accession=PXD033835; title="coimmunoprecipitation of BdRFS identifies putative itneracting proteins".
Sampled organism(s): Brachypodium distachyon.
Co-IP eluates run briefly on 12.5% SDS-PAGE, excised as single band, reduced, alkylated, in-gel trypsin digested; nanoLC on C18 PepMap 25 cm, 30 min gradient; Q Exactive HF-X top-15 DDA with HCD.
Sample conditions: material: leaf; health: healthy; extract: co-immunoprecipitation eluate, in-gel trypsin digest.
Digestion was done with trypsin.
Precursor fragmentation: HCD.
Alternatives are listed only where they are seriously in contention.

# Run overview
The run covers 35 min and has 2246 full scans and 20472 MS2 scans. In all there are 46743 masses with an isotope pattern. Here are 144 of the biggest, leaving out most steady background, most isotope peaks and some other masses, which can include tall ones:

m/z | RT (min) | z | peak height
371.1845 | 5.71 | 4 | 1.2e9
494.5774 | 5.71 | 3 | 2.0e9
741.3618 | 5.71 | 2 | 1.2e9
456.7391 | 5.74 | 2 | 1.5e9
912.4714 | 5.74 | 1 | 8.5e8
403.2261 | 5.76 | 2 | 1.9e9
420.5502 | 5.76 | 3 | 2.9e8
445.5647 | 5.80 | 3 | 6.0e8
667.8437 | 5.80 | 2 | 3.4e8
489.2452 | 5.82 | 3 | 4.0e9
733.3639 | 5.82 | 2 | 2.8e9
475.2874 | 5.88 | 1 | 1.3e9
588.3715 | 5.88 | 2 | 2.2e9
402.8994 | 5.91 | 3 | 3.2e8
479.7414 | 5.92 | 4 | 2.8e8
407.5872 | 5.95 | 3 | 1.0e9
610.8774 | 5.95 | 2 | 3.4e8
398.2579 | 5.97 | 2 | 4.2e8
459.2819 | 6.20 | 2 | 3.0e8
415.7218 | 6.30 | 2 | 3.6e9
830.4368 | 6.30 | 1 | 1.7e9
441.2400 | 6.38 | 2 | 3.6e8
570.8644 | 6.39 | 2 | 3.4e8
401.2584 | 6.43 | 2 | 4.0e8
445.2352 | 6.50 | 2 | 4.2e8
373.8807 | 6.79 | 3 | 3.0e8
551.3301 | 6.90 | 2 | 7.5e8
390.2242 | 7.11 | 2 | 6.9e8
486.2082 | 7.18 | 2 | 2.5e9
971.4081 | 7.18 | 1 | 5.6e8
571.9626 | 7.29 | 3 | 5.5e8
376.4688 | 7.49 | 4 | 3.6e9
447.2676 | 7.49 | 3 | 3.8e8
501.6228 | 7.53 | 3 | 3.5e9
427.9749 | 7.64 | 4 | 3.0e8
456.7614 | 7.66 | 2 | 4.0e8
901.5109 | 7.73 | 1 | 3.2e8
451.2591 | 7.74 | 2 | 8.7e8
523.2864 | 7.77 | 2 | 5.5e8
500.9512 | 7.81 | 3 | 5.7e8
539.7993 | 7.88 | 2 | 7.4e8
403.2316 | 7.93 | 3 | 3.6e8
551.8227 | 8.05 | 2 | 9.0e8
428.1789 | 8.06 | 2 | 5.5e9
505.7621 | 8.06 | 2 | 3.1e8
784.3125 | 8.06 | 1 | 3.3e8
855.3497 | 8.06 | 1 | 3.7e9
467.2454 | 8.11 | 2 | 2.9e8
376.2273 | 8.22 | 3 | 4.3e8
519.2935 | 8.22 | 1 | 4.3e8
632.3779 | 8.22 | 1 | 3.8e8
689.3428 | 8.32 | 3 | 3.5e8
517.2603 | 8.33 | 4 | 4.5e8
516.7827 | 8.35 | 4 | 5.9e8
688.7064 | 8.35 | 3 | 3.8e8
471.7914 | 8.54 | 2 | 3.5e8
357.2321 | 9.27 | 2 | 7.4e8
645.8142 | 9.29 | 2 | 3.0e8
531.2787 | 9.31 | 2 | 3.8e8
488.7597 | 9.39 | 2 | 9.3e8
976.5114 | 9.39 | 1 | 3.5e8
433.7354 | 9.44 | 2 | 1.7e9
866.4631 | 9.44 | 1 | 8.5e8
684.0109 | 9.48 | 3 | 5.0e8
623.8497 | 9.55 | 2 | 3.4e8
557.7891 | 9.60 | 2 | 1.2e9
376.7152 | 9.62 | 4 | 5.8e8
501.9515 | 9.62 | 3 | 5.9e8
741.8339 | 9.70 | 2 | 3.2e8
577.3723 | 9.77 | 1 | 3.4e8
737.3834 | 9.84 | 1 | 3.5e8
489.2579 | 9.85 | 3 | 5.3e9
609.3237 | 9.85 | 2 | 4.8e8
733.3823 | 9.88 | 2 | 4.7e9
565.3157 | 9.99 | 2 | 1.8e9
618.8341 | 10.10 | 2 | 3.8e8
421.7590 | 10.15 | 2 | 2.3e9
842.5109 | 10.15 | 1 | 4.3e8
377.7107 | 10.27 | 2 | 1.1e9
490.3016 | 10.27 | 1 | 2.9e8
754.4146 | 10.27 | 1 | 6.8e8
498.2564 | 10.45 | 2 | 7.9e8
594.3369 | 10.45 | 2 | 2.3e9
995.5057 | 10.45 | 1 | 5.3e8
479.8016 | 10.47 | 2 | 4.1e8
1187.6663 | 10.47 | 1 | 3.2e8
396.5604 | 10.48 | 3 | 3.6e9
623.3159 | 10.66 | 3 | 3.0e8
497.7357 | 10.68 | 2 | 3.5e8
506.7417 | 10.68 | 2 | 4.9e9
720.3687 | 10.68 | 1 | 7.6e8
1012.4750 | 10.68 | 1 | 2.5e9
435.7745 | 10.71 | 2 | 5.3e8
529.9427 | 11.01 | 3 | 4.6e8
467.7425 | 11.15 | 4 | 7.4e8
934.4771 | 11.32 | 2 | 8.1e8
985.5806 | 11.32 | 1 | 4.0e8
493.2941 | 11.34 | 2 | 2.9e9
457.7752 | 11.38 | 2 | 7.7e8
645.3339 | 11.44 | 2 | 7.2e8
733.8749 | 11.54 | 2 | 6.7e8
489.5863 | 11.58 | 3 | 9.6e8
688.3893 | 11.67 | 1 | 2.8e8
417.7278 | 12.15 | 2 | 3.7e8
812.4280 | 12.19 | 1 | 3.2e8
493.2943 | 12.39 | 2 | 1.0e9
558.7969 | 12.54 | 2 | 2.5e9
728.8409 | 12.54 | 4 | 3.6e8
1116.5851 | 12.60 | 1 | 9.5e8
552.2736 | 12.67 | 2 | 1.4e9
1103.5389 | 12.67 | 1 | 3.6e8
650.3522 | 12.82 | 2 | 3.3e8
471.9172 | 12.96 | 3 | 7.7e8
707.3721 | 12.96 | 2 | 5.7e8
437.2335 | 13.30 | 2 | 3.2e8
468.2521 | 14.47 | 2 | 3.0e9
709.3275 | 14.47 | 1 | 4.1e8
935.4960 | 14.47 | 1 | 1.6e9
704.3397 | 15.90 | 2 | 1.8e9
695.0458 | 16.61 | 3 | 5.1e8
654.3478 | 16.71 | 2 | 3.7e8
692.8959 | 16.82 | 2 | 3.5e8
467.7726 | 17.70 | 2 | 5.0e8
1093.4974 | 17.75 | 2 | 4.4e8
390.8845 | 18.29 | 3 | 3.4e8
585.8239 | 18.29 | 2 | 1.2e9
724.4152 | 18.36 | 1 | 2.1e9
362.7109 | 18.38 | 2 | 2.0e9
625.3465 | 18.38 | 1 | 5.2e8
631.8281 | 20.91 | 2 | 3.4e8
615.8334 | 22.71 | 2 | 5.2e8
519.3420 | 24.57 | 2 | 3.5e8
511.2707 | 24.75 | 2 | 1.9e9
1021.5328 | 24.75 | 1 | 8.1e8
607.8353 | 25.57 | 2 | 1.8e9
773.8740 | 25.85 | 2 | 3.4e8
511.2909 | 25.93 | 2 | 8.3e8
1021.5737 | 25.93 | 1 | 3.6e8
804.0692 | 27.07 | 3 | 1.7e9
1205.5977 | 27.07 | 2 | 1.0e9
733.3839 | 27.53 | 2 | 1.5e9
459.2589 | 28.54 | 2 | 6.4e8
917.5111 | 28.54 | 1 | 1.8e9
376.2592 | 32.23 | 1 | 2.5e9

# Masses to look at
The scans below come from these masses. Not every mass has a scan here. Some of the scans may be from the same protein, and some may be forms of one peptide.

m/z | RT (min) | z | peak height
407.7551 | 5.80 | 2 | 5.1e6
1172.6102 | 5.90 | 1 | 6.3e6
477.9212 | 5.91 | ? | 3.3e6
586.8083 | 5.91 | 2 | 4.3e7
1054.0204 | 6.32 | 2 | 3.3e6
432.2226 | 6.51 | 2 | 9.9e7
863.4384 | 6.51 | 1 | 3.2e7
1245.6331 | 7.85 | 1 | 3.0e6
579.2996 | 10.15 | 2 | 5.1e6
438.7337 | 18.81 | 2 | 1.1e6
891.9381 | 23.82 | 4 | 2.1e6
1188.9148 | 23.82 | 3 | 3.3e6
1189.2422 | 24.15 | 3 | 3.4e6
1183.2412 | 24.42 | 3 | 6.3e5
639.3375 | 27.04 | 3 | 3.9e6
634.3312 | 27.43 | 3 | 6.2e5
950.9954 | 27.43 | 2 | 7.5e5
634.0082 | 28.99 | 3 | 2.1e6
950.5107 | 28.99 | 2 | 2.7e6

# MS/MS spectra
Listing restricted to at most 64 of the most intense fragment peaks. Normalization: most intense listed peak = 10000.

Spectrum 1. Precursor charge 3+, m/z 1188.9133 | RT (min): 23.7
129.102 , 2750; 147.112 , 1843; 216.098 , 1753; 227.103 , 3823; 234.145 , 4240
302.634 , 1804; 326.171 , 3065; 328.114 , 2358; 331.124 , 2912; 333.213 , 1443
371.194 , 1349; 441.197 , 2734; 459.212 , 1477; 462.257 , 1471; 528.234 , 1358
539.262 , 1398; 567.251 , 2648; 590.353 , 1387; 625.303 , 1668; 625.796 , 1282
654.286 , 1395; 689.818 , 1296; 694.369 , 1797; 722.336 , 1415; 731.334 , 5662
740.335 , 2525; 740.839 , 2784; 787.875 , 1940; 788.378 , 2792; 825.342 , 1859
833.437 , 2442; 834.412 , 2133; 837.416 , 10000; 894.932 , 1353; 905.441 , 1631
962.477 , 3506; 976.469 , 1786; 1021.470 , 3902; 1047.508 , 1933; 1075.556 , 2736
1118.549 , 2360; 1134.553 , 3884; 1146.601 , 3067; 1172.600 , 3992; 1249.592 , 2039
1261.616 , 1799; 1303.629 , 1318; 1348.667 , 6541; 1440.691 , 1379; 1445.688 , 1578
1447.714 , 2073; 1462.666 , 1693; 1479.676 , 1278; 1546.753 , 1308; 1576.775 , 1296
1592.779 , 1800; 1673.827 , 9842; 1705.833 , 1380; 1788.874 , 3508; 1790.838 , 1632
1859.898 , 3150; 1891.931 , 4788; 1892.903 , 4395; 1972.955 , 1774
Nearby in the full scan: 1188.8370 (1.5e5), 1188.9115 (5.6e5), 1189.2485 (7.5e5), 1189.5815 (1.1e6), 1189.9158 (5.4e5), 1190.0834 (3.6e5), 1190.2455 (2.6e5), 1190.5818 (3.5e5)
Sequence: SQDVHSNGPVLDETILADPEVSDAIENEKEVSK [99%]
Interpreted peaks:
y15++	837.416
y15	1673.827
y12	1348.667
b14-H2O++	731.334
b18	1891.931
y2	234.145
b10	1021.470
b11	1134.553
internal PE	227.103
y16	1788.874
y8	962.477
y17	1859.898
y10	1146.601
internal PEV	326.171
b3	331.124
b15-NH3++	788.378
b14++ M+1	740.839
y1-H2O	129.102
y9	1075.556
internal DPEV	441.197
b5	567.251
b14++	740.335
y7	833.437
y13	1447.714
b12	1249.592
b15-H2O++	787.875
b8	825.342
y1	147.112
b15	1592.779
y11	1261.616
y18	1972.955
b2	216.098
b14-NH3	1462.666
b12++	625.303
internal LDET	459.212
y4	462.257
y3	333.213
a5	539.262
b6	654.286
y5	590.353
b16	1705.833
internal PEVSD	528.234
y16++	894.932
b13++	689.818
y14	1576.775
b14	1479.676

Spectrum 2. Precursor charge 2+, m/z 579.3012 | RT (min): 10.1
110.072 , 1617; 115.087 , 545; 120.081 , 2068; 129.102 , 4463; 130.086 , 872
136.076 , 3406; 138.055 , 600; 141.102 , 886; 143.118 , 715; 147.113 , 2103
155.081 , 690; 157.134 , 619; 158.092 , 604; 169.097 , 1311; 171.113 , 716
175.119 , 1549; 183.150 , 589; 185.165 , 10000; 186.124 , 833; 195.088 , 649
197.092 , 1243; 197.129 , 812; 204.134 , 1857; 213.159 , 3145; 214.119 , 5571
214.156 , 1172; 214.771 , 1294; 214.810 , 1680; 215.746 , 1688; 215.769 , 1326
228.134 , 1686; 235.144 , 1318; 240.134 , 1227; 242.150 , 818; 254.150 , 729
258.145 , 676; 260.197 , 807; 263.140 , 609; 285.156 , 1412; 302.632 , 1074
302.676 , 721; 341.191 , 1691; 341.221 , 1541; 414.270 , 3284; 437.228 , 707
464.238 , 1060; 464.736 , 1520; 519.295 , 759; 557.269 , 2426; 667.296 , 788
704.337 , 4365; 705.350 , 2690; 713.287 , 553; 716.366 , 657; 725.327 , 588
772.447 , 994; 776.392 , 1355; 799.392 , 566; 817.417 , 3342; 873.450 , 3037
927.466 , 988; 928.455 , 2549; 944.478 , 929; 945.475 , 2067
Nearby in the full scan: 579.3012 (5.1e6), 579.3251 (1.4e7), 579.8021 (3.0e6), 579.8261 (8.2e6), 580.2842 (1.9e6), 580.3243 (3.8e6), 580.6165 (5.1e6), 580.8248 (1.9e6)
Sequence: VNAPAGQ[Deamidated]MQLK [90%]
Interpreted peaks:
b2	214.119
y1-H2O	129.102
y8	873.450
y6	705.350
y1	147.113
b3	285.156
y7	776.392
b2-NH3	197.092
internal APA	240.134
y9-NH3++	464.238
y9-NH3	927.466
y9	944.478
y1-NH3	130.086
a2	186.124
y2	260.197
y4	519.295
y8++	437.228

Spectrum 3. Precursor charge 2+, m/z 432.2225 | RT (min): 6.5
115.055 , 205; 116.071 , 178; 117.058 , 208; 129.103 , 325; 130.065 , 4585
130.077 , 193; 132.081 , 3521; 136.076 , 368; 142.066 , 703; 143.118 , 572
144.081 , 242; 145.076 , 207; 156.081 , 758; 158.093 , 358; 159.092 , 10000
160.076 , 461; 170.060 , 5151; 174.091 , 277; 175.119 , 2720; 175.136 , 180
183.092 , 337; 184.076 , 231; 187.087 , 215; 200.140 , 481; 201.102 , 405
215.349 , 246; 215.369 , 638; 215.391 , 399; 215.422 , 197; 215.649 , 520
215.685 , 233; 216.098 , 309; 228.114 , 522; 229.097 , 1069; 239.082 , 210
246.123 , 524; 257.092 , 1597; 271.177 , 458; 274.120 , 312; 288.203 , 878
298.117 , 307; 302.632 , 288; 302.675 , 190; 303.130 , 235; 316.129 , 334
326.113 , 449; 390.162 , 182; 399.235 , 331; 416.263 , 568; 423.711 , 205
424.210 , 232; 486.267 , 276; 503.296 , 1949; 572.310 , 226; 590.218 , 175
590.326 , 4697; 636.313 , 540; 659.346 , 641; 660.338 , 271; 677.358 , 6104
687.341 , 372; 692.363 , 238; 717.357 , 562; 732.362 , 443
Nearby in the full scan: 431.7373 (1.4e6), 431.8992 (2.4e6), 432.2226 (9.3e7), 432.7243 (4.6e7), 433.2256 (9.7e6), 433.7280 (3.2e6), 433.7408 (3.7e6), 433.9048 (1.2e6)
Sequence: WSSSQIR [99%]
Interpreted peaks:
imm W	159.092
y6	677.358
y5	590.326
y1	175.119
y4	503.296
y2	288.203
y6-H2O	659.346
y3	416.263
a2	246.123
y2-NH3	271.177
y1-NH3	158.093
y3-NH3	399.235
b2	274.120
internal SQ	216.098
y4-NH3	486.267
y6-NH3	660.338
internal SSQ	303.130
y5-H2O	572.310
precursor-NH3++	423.711
internal SSSQ	390.162

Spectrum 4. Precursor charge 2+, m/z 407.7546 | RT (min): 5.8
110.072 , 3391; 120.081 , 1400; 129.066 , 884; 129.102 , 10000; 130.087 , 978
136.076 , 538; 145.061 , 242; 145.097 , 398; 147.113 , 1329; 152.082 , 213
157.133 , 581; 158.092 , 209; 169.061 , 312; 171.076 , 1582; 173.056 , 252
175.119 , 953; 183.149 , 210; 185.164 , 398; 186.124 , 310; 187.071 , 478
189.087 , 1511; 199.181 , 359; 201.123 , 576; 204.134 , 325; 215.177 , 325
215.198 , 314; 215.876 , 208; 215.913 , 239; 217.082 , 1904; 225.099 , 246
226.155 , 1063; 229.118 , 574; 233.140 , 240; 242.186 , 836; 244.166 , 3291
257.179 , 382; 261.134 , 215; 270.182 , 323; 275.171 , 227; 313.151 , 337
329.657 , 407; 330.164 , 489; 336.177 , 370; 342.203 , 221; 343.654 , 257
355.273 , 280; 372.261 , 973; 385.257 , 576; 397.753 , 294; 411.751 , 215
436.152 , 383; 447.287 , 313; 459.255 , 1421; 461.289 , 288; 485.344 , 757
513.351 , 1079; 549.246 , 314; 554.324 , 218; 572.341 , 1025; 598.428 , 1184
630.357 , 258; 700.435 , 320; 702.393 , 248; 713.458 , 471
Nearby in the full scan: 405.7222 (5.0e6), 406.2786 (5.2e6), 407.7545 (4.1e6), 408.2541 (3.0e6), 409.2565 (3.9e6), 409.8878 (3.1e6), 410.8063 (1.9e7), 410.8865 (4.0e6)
Sequence: TDLLKPK [99%]
Interpreted peaks:
y1-H2O	129.102
y2	244.166
b2	217.082
a2	189.087
y1	147.113
y5	598.428
y2-H2O	226.155
y1-NH3	130.087
y3	372.261
y4	485.344
b3	330.164
y6	713.458
internal LLK	355.273
internal DLL	342.203

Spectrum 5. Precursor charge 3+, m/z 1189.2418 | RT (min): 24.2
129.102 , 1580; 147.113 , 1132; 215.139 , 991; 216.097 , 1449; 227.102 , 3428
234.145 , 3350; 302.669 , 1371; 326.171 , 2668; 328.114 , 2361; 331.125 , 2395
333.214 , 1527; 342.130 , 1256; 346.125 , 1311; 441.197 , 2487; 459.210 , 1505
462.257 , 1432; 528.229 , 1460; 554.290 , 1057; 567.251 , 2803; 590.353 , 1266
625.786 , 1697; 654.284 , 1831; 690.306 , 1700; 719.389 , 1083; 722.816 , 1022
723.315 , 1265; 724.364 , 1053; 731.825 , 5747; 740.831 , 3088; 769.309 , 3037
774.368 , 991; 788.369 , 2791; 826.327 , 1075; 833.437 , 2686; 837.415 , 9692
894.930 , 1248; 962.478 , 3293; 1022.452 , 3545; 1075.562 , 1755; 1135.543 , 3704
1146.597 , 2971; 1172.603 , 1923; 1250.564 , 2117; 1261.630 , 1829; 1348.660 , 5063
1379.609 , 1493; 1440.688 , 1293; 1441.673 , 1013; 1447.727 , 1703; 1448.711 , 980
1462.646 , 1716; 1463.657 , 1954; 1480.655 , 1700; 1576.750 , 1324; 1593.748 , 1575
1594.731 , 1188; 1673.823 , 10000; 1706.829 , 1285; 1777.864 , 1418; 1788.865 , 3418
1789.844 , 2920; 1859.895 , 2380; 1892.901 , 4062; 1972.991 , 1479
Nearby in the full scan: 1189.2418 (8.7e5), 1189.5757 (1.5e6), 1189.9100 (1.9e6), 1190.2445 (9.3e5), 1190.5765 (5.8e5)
Against scan 1, this peptide measures about 0.99 Da heavier. The peaks in common include scan 1's y13, y14, y15, y15++, y16, y16++, y17 and y18. Shifted by that mass, divided by the ion's charge: scan 1's b8 to 826.327, b10 to 1022.452, b11 to 1135.543, b12 to 1250.564, b12++ to 625.786.
Sequence: SQDVHSN[Deamidated]GPVLDETILADPEVSDAIENEKEVSK [99%]
Interpreted peaks:
y15	1673.823
y15++	837.415
b14-H2O++	731.825
y12	1348.660
b18	1892.901
b11	1135.543
b10	1022.452
internal PE	227.102
y16	1788.865
y2	234.145
y8	962.478
b14++	740.831
b7	769.309
y10	1146.597
b5	567.251
b15-H2O++	788.369
y7	833.437
internal PEV	326.171
internal DPEV	441.197
b3	331.125
y17	1859.895
internal DET-H2O	328.114
b12	1250.564
b14-H2O M+1	1463.657
b6	654.284
y11	1261.630
y9	1075.562
b14-H2O	1462.646
y13	1447.727
b13++	690.306
b14	1480.655
b12++	625.786
y1-H2O	129.102
b15	1593.748
y3	333.214
internal LDET	459.210
b13	1379.609
y18	1972.991
internal PEVSD	528.229
b2	216.097
y4	462.257
b17	1777.864
y14	1576.750
internal DET	346.125
b16	1706.829
y5	590.353
internal DPE	342.130
y16++	894.930
y1	147.113
y6	719.389
b8	826.327
y13++	724.364
internal TI	215.139

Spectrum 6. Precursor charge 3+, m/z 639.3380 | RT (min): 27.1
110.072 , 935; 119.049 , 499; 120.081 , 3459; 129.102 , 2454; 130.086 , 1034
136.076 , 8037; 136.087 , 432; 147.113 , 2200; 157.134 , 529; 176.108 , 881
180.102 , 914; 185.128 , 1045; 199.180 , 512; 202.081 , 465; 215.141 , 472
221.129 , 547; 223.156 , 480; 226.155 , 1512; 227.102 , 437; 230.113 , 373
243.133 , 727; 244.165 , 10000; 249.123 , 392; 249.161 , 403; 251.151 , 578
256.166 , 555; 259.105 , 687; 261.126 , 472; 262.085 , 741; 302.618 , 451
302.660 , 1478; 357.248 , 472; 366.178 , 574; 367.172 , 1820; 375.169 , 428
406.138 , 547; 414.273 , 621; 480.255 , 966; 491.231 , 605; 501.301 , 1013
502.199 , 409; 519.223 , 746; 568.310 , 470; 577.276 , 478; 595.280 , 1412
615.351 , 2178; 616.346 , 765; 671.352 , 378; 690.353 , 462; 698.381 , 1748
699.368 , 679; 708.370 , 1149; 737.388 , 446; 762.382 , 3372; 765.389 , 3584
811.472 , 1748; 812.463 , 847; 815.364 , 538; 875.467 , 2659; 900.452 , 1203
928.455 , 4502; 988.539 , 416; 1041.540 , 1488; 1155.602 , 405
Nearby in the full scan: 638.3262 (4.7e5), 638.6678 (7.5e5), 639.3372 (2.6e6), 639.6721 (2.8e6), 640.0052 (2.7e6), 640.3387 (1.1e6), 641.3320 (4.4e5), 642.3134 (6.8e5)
Sequence: TQHIDLGYLLM[Oxidation]NSGLPK [99%]
Interpreted peaks:
y2	244.165
imm Y	136.076
b8	928.455
b7	765.389
y7	762.382
y8	875.467
y1-H2O	129.102
y1	147.113
y6	615.351
b3	367.172
y7-CH4SO	698.381
y8-CH4SO	811.472
y2-H2O	226.155
b9	1041.540
b5	595.280
a8	900.452
b6	708.370
y1-NH3	130.086
y5	501.301
b4	480.255
imm H	110.072
internal M[Oxidation]N	262.085
internal NSG	259.105
y4	414.273
y5++	251.151
internal HID	366.178
internal M[Oxidation]NSG	406.138
b5-H2O	577.276
internal LM[Oxidation]	261.126
y3	357.248
internal NS	202.081
b6-H2O	690.353
internal LM[Oxidation]N	375.169
y9	988.539
b2	230.113

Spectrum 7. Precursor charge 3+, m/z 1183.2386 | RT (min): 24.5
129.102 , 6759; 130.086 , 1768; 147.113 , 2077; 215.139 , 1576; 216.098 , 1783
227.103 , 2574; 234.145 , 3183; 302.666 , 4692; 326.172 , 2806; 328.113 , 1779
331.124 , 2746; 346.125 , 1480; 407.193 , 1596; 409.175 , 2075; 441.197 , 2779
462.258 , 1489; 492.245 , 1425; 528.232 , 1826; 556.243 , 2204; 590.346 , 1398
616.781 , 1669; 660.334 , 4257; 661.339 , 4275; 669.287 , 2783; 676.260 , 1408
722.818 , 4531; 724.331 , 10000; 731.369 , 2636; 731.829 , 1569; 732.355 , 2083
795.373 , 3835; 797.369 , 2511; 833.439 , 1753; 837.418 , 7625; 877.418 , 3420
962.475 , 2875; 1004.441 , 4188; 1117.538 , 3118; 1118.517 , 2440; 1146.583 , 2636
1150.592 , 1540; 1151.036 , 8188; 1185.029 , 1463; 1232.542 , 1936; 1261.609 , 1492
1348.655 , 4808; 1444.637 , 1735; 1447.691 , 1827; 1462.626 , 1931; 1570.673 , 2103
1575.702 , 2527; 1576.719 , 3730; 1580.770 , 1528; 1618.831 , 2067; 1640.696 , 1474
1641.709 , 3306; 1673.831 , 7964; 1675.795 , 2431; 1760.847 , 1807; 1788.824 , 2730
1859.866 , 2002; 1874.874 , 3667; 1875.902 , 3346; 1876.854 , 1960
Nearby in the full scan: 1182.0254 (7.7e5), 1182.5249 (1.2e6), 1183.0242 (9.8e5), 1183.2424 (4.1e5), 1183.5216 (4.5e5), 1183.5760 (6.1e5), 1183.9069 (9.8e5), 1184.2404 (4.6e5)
Relative to scan 1, the neutral mass is about 17.02 Da lighter. Recurring here: that scan's y7, y8, y10, y11, y12, y15, y15++ and y17. Shifted by that mass, divided by the ion's charge: that scan's b10 to 1004.441, b11 to 1117.538, b12 to 1232.542, b12++ to 616.781, b14 to 1462.626.
Sequence: SQDVHSN[Ammonia-loss]GPVLDETILADPEVSDAIENEKEVSK [70%]
Interpreted peaks:
y15	1673.831
y15++	837.418
y1-H2O	129.102
y12	1348.655
b14-H2O++	722.818
b10	1004.441
b18	1874.874
y2	234.145
b11	1117.538
y8	962.475
internal PEV	326.172
internal DPEV	441.197
b3	331.124
y16	1788.824
y10	1146.583
internal PE	227.103
b15	1575.702
y1	147.113
y17	1859.866
b12	1232.542
b14	1462.626
y27++	1447.691
internal PEVSD	528.232
b2	216.098
internal DET-H2O	328.113
y1-NH3	130.086
y7	833.439
b14-H2O	1444.637
b12++	616.781
internal TI	215.139
b14++	731.829
y11	1261.609
y4	462.258
internal DET	346.125
y5	590.346

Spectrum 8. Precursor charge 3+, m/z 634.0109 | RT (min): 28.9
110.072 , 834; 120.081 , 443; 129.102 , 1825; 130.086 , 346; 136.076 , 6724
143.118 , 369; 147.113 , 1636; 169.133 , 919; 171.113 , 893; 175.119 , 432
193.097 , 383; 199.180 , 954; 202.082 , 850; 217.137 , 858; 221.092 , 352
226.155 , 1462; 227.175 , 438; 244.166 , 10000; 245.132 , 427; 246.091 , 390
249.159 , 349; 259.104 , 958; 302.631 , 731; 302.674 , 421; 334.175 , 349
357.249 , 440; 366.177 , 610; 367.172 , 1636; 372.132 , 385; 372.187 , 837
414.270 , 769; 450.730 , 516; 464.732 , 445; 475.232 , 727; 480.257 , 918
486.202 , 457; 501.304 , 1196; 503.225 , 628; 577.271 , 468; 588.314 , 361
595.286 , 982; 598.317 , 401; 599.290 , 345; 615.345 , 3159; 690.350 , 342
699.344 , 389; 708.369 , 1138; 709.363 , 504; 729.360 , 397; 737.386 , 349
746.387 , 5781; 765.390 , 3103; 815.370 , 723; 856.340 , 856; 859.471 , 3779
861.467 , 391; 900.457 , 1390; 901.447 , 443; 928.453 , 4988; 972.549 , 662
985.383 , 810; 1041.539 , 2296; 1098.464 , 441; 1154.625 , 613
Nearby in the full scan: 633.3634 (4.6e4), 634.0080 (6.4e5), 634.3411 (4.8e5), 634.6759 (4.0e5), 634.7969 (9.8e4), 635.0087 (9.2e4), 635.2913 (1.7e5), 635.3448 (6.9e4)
Against scan 6, the neutral mass is about 15.98 Da lighter. The peaks in common include that scan's b8, b9, y1, y2, y3, y4, y5 and y6. Moved by the same mass: that scan's y7 to 746.387, y8 to 859.471, y9 to 972.549.
Sequence: TQHIDLGYLLMNSGLPK [90%]
Interpreted peaks:
y2	244.166
imm Y	136.076
y7	746.387
b8	928.453
y8	859.471
y6	615.345
b7	765.390
b9	1041.539
y1-H2O	129.102
y1	147.113
b3	367.172
y2-H2O	226.155
a8	900.457
y5	501.304
b6	708.369
b5	595.286
internal NSG	259.104
internal LL-CO	199.180
b4	480.257
internal LG	171.113
internal LM-CO	217.137
internal NS	202.082
internal NSGL	372.187
imm H	110.072
y4	414.270
y9	972.549
b10	1154.625
internal HID	366.177
b5-H2O	577.271
b8++	464.732
y3	357.249
internal LL	227.175
internal LM	245.132
y6-NH3	598.317
y7-NH3	729.360
internal MN	246.091
internal GY-CO	193.097
internal LG-CO	143.118
y11-NH3++	588.314
internal GY	221.092
internal LGY	334.175
y1-NH3	130.086
b6-H2O	690.350

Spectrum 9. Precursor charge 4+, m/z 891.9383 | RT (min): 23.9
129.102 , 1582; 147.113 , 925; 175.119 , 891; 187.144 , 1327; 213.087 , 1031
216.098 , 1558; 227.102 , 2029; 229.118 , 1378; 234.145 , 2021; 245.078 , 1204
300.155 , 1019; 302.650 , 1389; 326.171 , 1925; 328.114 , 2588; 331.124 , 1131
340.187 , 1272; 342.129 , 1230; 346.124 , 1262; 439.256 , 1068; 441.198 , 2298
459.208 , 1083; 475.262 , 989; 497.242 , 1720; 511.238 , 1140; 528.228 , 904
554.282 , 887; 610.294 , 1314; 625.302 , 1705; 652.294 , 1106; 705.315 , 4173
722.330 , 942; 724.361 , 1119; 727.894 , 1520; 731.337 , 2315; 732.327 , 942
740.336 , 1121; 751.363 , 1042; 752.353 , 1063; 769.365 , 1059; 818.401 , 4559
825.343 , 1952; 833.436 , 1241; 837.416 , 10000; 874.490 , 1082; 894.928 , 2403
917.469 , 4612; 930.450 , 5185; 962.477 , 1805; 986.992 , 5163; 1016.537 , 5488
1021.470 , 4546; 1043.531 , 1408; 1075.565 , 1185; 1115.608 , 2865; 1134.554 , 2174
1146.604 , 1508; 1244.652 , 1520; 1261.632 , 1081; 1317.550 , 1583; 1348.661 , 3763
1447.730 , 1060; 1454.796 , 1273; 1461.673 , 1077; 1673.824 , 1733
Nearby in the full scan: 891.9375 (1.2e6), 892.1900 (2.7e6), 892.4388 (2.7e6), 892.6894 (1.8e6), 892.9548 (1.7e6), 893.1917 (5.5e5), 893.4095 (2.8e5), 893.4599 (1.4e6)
The same neutral mass as scan 1, in a different charge state and at about the same time. The peaks in common include that scan's y9, y10, y11, y12, y13, y15, y15++ and y16++.
Sequence: SQDVHSNGPVLDETILADPEVSDAIENEKEVSK [99%]
Interpreted peaks:
y15++	837.416
y17++	930.450
y18++	986.992
b10	1021.470
y12	1348.661
internal DET-H2O	328.114
y16++	894.928
b14-H2O++	731.337
internal DPEV	441.198
b11	1134.554
internal PE	227.102
y2	234.145
b8	825.343
internal PEV	326.171
y8	962.477
y15	1673.824
b12++	625.302
y1-H2O	129.102
b2	216.098
y10	1146.604
y19++	1043.531
internal LD	229.118
internal DET	346.124
y7	833.436
internal DPE	342.129
internal DE	245.078
y9	1075.565
b10++	511.238
b3	331.124
b14++	740.336
y13++	724.361
internal LDET	459.208
y11	1261.632
b14-H2O	1461.673
y13	1447.730
internal DP	213.087
internal LAD	300.155
y1	147.113
internal PEVSD	528.228
internal PVLDE	554.282

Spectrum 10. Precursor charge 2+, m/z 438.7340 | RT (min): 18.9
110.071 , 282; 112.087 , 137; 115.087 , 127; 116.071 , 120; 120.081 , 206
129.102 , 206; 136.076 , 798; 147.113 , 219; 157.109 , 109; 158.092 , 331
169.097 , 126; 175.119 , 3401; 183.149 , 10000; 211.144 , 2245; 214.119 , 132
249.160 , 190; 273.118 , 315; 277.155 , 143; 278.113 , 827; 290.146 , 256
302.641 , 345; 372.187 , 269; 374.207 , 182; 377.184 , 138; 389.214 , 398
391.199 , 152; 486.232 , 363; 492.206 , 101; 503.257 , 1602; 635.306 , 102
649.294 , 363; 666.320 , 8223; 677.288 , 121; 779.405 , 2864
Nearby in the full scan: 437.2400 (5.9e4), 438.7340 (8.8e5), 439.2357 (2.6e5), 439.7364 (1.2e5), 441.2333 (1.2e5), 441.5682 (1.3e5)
Sequence: PIYNVDR [99%]
Interpreted peaks:
a2	183.149
y5	666.320
y1	175.119
y6	779.405
b2	211.144
y4	503.257
internal YN	278.113
imm Y	136.076
y3	389.214
y4-NH3	486.232
y5-NH3	649.294
y1-NH3	158.092
y2-NH3	273.118
y3-NH3	372.187
y2	290.146
internal IY-CO	249.160
b3	374.207
internal IYN	391.199
internal IY	277.155
internal YNV	377.184
imm R-NH3	112.087
internal NV	214.119
y1-H2O	157.109
internal YNVD	492.206

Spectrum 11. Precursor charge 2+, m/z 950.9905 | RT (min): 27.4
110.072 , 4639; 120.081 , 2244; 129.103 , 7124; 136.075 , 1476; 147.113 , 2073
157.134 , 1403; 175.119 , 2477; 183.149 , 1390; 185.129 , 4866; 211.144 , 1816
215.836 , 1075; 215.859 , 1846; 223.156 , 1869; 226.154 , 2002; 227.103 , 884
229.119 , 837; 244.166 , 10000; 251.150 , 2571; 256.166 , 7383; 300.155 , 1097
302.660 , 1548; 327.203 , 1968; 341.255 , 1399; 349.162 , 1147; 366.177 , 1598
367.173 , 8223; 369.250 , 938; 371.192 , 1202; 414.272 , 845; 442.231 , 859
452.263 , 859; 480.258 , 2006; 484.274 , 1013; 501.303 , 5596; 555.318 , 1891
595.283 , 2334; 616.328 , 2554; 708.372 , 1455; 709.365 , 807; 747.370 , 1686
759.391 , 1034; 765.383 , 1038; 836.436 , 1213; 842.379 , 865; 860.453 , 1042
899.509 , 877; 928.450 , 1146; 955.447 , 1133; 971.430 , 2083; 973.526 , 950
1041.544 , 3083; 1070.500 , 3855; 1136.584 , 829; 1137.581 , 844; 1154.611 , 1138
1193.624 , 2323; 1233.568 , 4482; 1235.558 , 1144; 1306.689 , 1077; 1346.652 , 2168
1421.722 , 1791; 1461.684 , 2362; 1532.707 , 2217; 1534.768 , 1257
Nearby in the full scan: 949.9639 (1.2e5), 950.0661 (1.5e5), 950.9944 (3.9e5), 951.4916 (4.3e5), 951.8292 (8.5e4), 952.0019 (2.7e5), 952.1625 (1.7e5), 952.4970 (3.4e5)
Compared with scan 8, this peptide measures about 0.96 Da heavier. Shared peaks include scan 8's b7, b8, b9, b10, y1, y2, y4 and y5. Moved by the same mass: scan 8's y9 to 973.526.
Sequence: TQHIDLGYLLMN[Deamidated]SGLPK [90%]
Interpreted peaks:
y2	244.166
b3	367.173
y1-H2O	129.103
y5	501.303
imm H	110.072
b9	1041.544
internal HI	251.150
y6	616.328
b5	595.283
y11	1193.624
y1	147.113
b4	480.258
y2-H2O	226.154
internal HI-CO	223.156
internal LP	211.144
y13	1421.722
y7	747.370
internal HID	366.177
imm Y	136.075
b6	708.372
internal LP-CO	183.149
y15++	836.436
b3-H2O	349.162
b8	928.450
b10	1154.611
y12	1306.689
y8	860.453
b7	765.383
y14-NH3++	759.391
y5-NH3	484.274
y9	973.526
a4	452.263
y4	414.272
b10-NH3	1137.581
internal ID	229.119
y10	1136.584

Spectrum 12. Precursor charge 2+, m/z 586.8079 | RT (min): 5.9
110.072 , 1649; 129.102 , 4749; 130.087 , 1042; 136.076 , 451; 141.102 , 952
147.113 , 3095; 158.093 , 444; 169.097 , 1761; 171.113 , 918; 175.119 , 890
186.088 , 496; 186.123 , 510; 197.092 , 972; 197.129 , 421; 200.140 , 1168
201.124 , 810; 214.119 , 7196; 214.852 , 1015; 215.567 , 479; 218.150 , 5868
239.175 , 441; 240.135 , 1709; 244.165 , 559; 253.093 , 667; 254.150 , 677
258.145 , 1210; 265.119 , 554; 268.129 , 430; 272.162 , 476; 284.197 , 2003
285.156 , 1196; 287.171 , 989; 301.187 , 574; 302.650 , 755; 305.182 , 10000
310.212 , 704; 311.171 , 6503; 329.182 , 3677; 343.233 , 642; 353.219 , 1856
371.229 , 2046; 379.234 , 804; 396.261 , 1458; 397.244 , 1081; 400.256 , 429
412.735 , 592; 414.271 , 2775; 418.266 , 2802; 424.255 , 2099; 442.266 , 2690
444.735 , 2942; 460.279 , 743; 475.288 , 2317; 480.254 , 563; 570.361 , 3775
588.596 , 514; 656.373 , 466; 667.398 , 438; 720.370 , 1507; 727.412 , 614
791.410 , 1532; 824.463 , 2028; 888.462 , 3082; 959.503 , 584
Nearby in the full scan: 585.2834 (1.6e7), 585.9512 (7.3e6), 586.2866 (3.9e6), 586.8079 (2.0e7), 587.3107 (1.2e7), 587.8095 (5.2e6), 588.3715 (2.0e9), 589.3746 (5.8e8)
Compared with scan 2, this peptide measures about 15.01 Da heavier. The peaks in common include scan 2's b2, b3 and y1. Moved by the same mass, divided by the ion's charge: that scan's y6 to 720.370, y7 to 791.410, y8 to 888.462, y8++ to 444.735, y9 to 959.503.
Sequence: VNAPAGQM[Oxidation]QLK [99%]
Interpreted peaks:
b2	214.119
y1-H2O	129.102
y1	147.113
y8	888.462
y8++	444.735
y3-NH3	371.229
y8-CH4SO	824.463
internal APA	240.135
y7	791.410
y6	720.370
b3	285.156
y1-NH3	130.087
b2-NH3	197.092
y7-CH4SO	727.412
y8-CH4SO++	412.735
y9	959.503
y9++	480.254
a2	186.123
y6-CH4SO	656.373
b3-NH3	268.129

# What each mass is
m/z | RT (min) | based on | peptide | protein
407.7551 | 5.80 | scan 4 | TDLLKPK | glutamate synthase (ferredoxin) (I1GRK9)
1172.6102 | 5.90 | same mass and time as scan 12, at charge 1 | VNAPAGQM[Oxidation]QLK | glutamate synthase (ferredoxin) (I1GRK9)
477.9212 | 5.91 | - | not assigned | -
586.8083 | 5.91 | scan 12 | VNAPAGQM[Oxidation]QLK | glutamate synthase (ferredoxin) (I1GRK9)
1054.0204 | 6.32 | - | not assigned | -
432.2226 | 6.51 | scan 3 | WSSSQIR | glutamate synthase (ferredoxin) (I1GRK9)
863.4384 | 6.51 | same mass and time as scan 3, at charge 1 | WSSSQIR | glutamate synthase (ferredoxin) (I1GRK9)
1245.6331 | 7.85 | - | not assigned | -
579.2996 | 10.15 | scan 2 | VNAPAGQ[Deamidated]MQLK | glutamate synthase (ferredoxin) (I1GRK9)
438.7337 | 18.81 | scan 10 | PIYNVDR | glutamate synthase (ferredoxin) (I1GRK9)
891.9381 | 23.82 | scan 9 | SQDVHSNGPVLDETILADPEVSDAIENEKEVSK | glutamate synthase (ferredoxin) (I1GRK9)
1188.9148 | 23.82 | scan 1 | SQDVHSNGPVLDETILADPEVSDAIENEKEVSK | glutamate synthase (ferredoxin) (I1GRK9)
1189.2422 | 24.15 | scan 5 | SQDVHSN[Deamidated]GPVLDETILADPEVSDAIENEKEVSK | glutamate synthase (ferredoxin) (I1GRK9)
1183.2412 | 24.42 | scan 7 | SQDVHSN[Ammonia-loss]GPVLDETILADPEVSDAIENEKEVSK (uncertain) | glutamate synthase (ferredoxin) (I1GRK9), if the peptide is right
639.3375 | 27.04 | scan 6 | TQHIDLGYLLM[Oxidation]NSGLPK | glutamate synthase (ferredoxin) (I1GRK9)
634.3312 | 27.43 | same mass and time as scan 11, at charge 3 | TQHIDLGYLLMN[Deamidated]SGLPK | glutamate synthase (ferredoxin) (I1GRK9)
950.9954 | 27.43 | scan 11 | TQHIDLGYLLMN[Deamidated]SGLPK | glutamate synthase (ferredoxin) (I1GRK9)
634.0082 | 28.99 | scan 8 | TQHIDLGYLLMNSGLPK | glutamate synthase (ferredoxin) (I1GRK9)
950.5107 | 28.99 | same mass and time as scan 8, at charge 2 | TQHIDLGYLLMNSGLPK | glutamate synthase (ferredoxin) (I1GRK9)

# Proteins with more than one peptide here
- Scans 1, 2, 3, 4, 5, 6, 8, 9, 10, 11 and 12: 6 peptides of glutamate synthase (ferredoxin) (LOC100827937, I1GRK9). These scans cover residues 1284-1290, 1297-1353, 1356-1362 and 1536-1546 of its 1608 residues. Scan 7 may belong here too.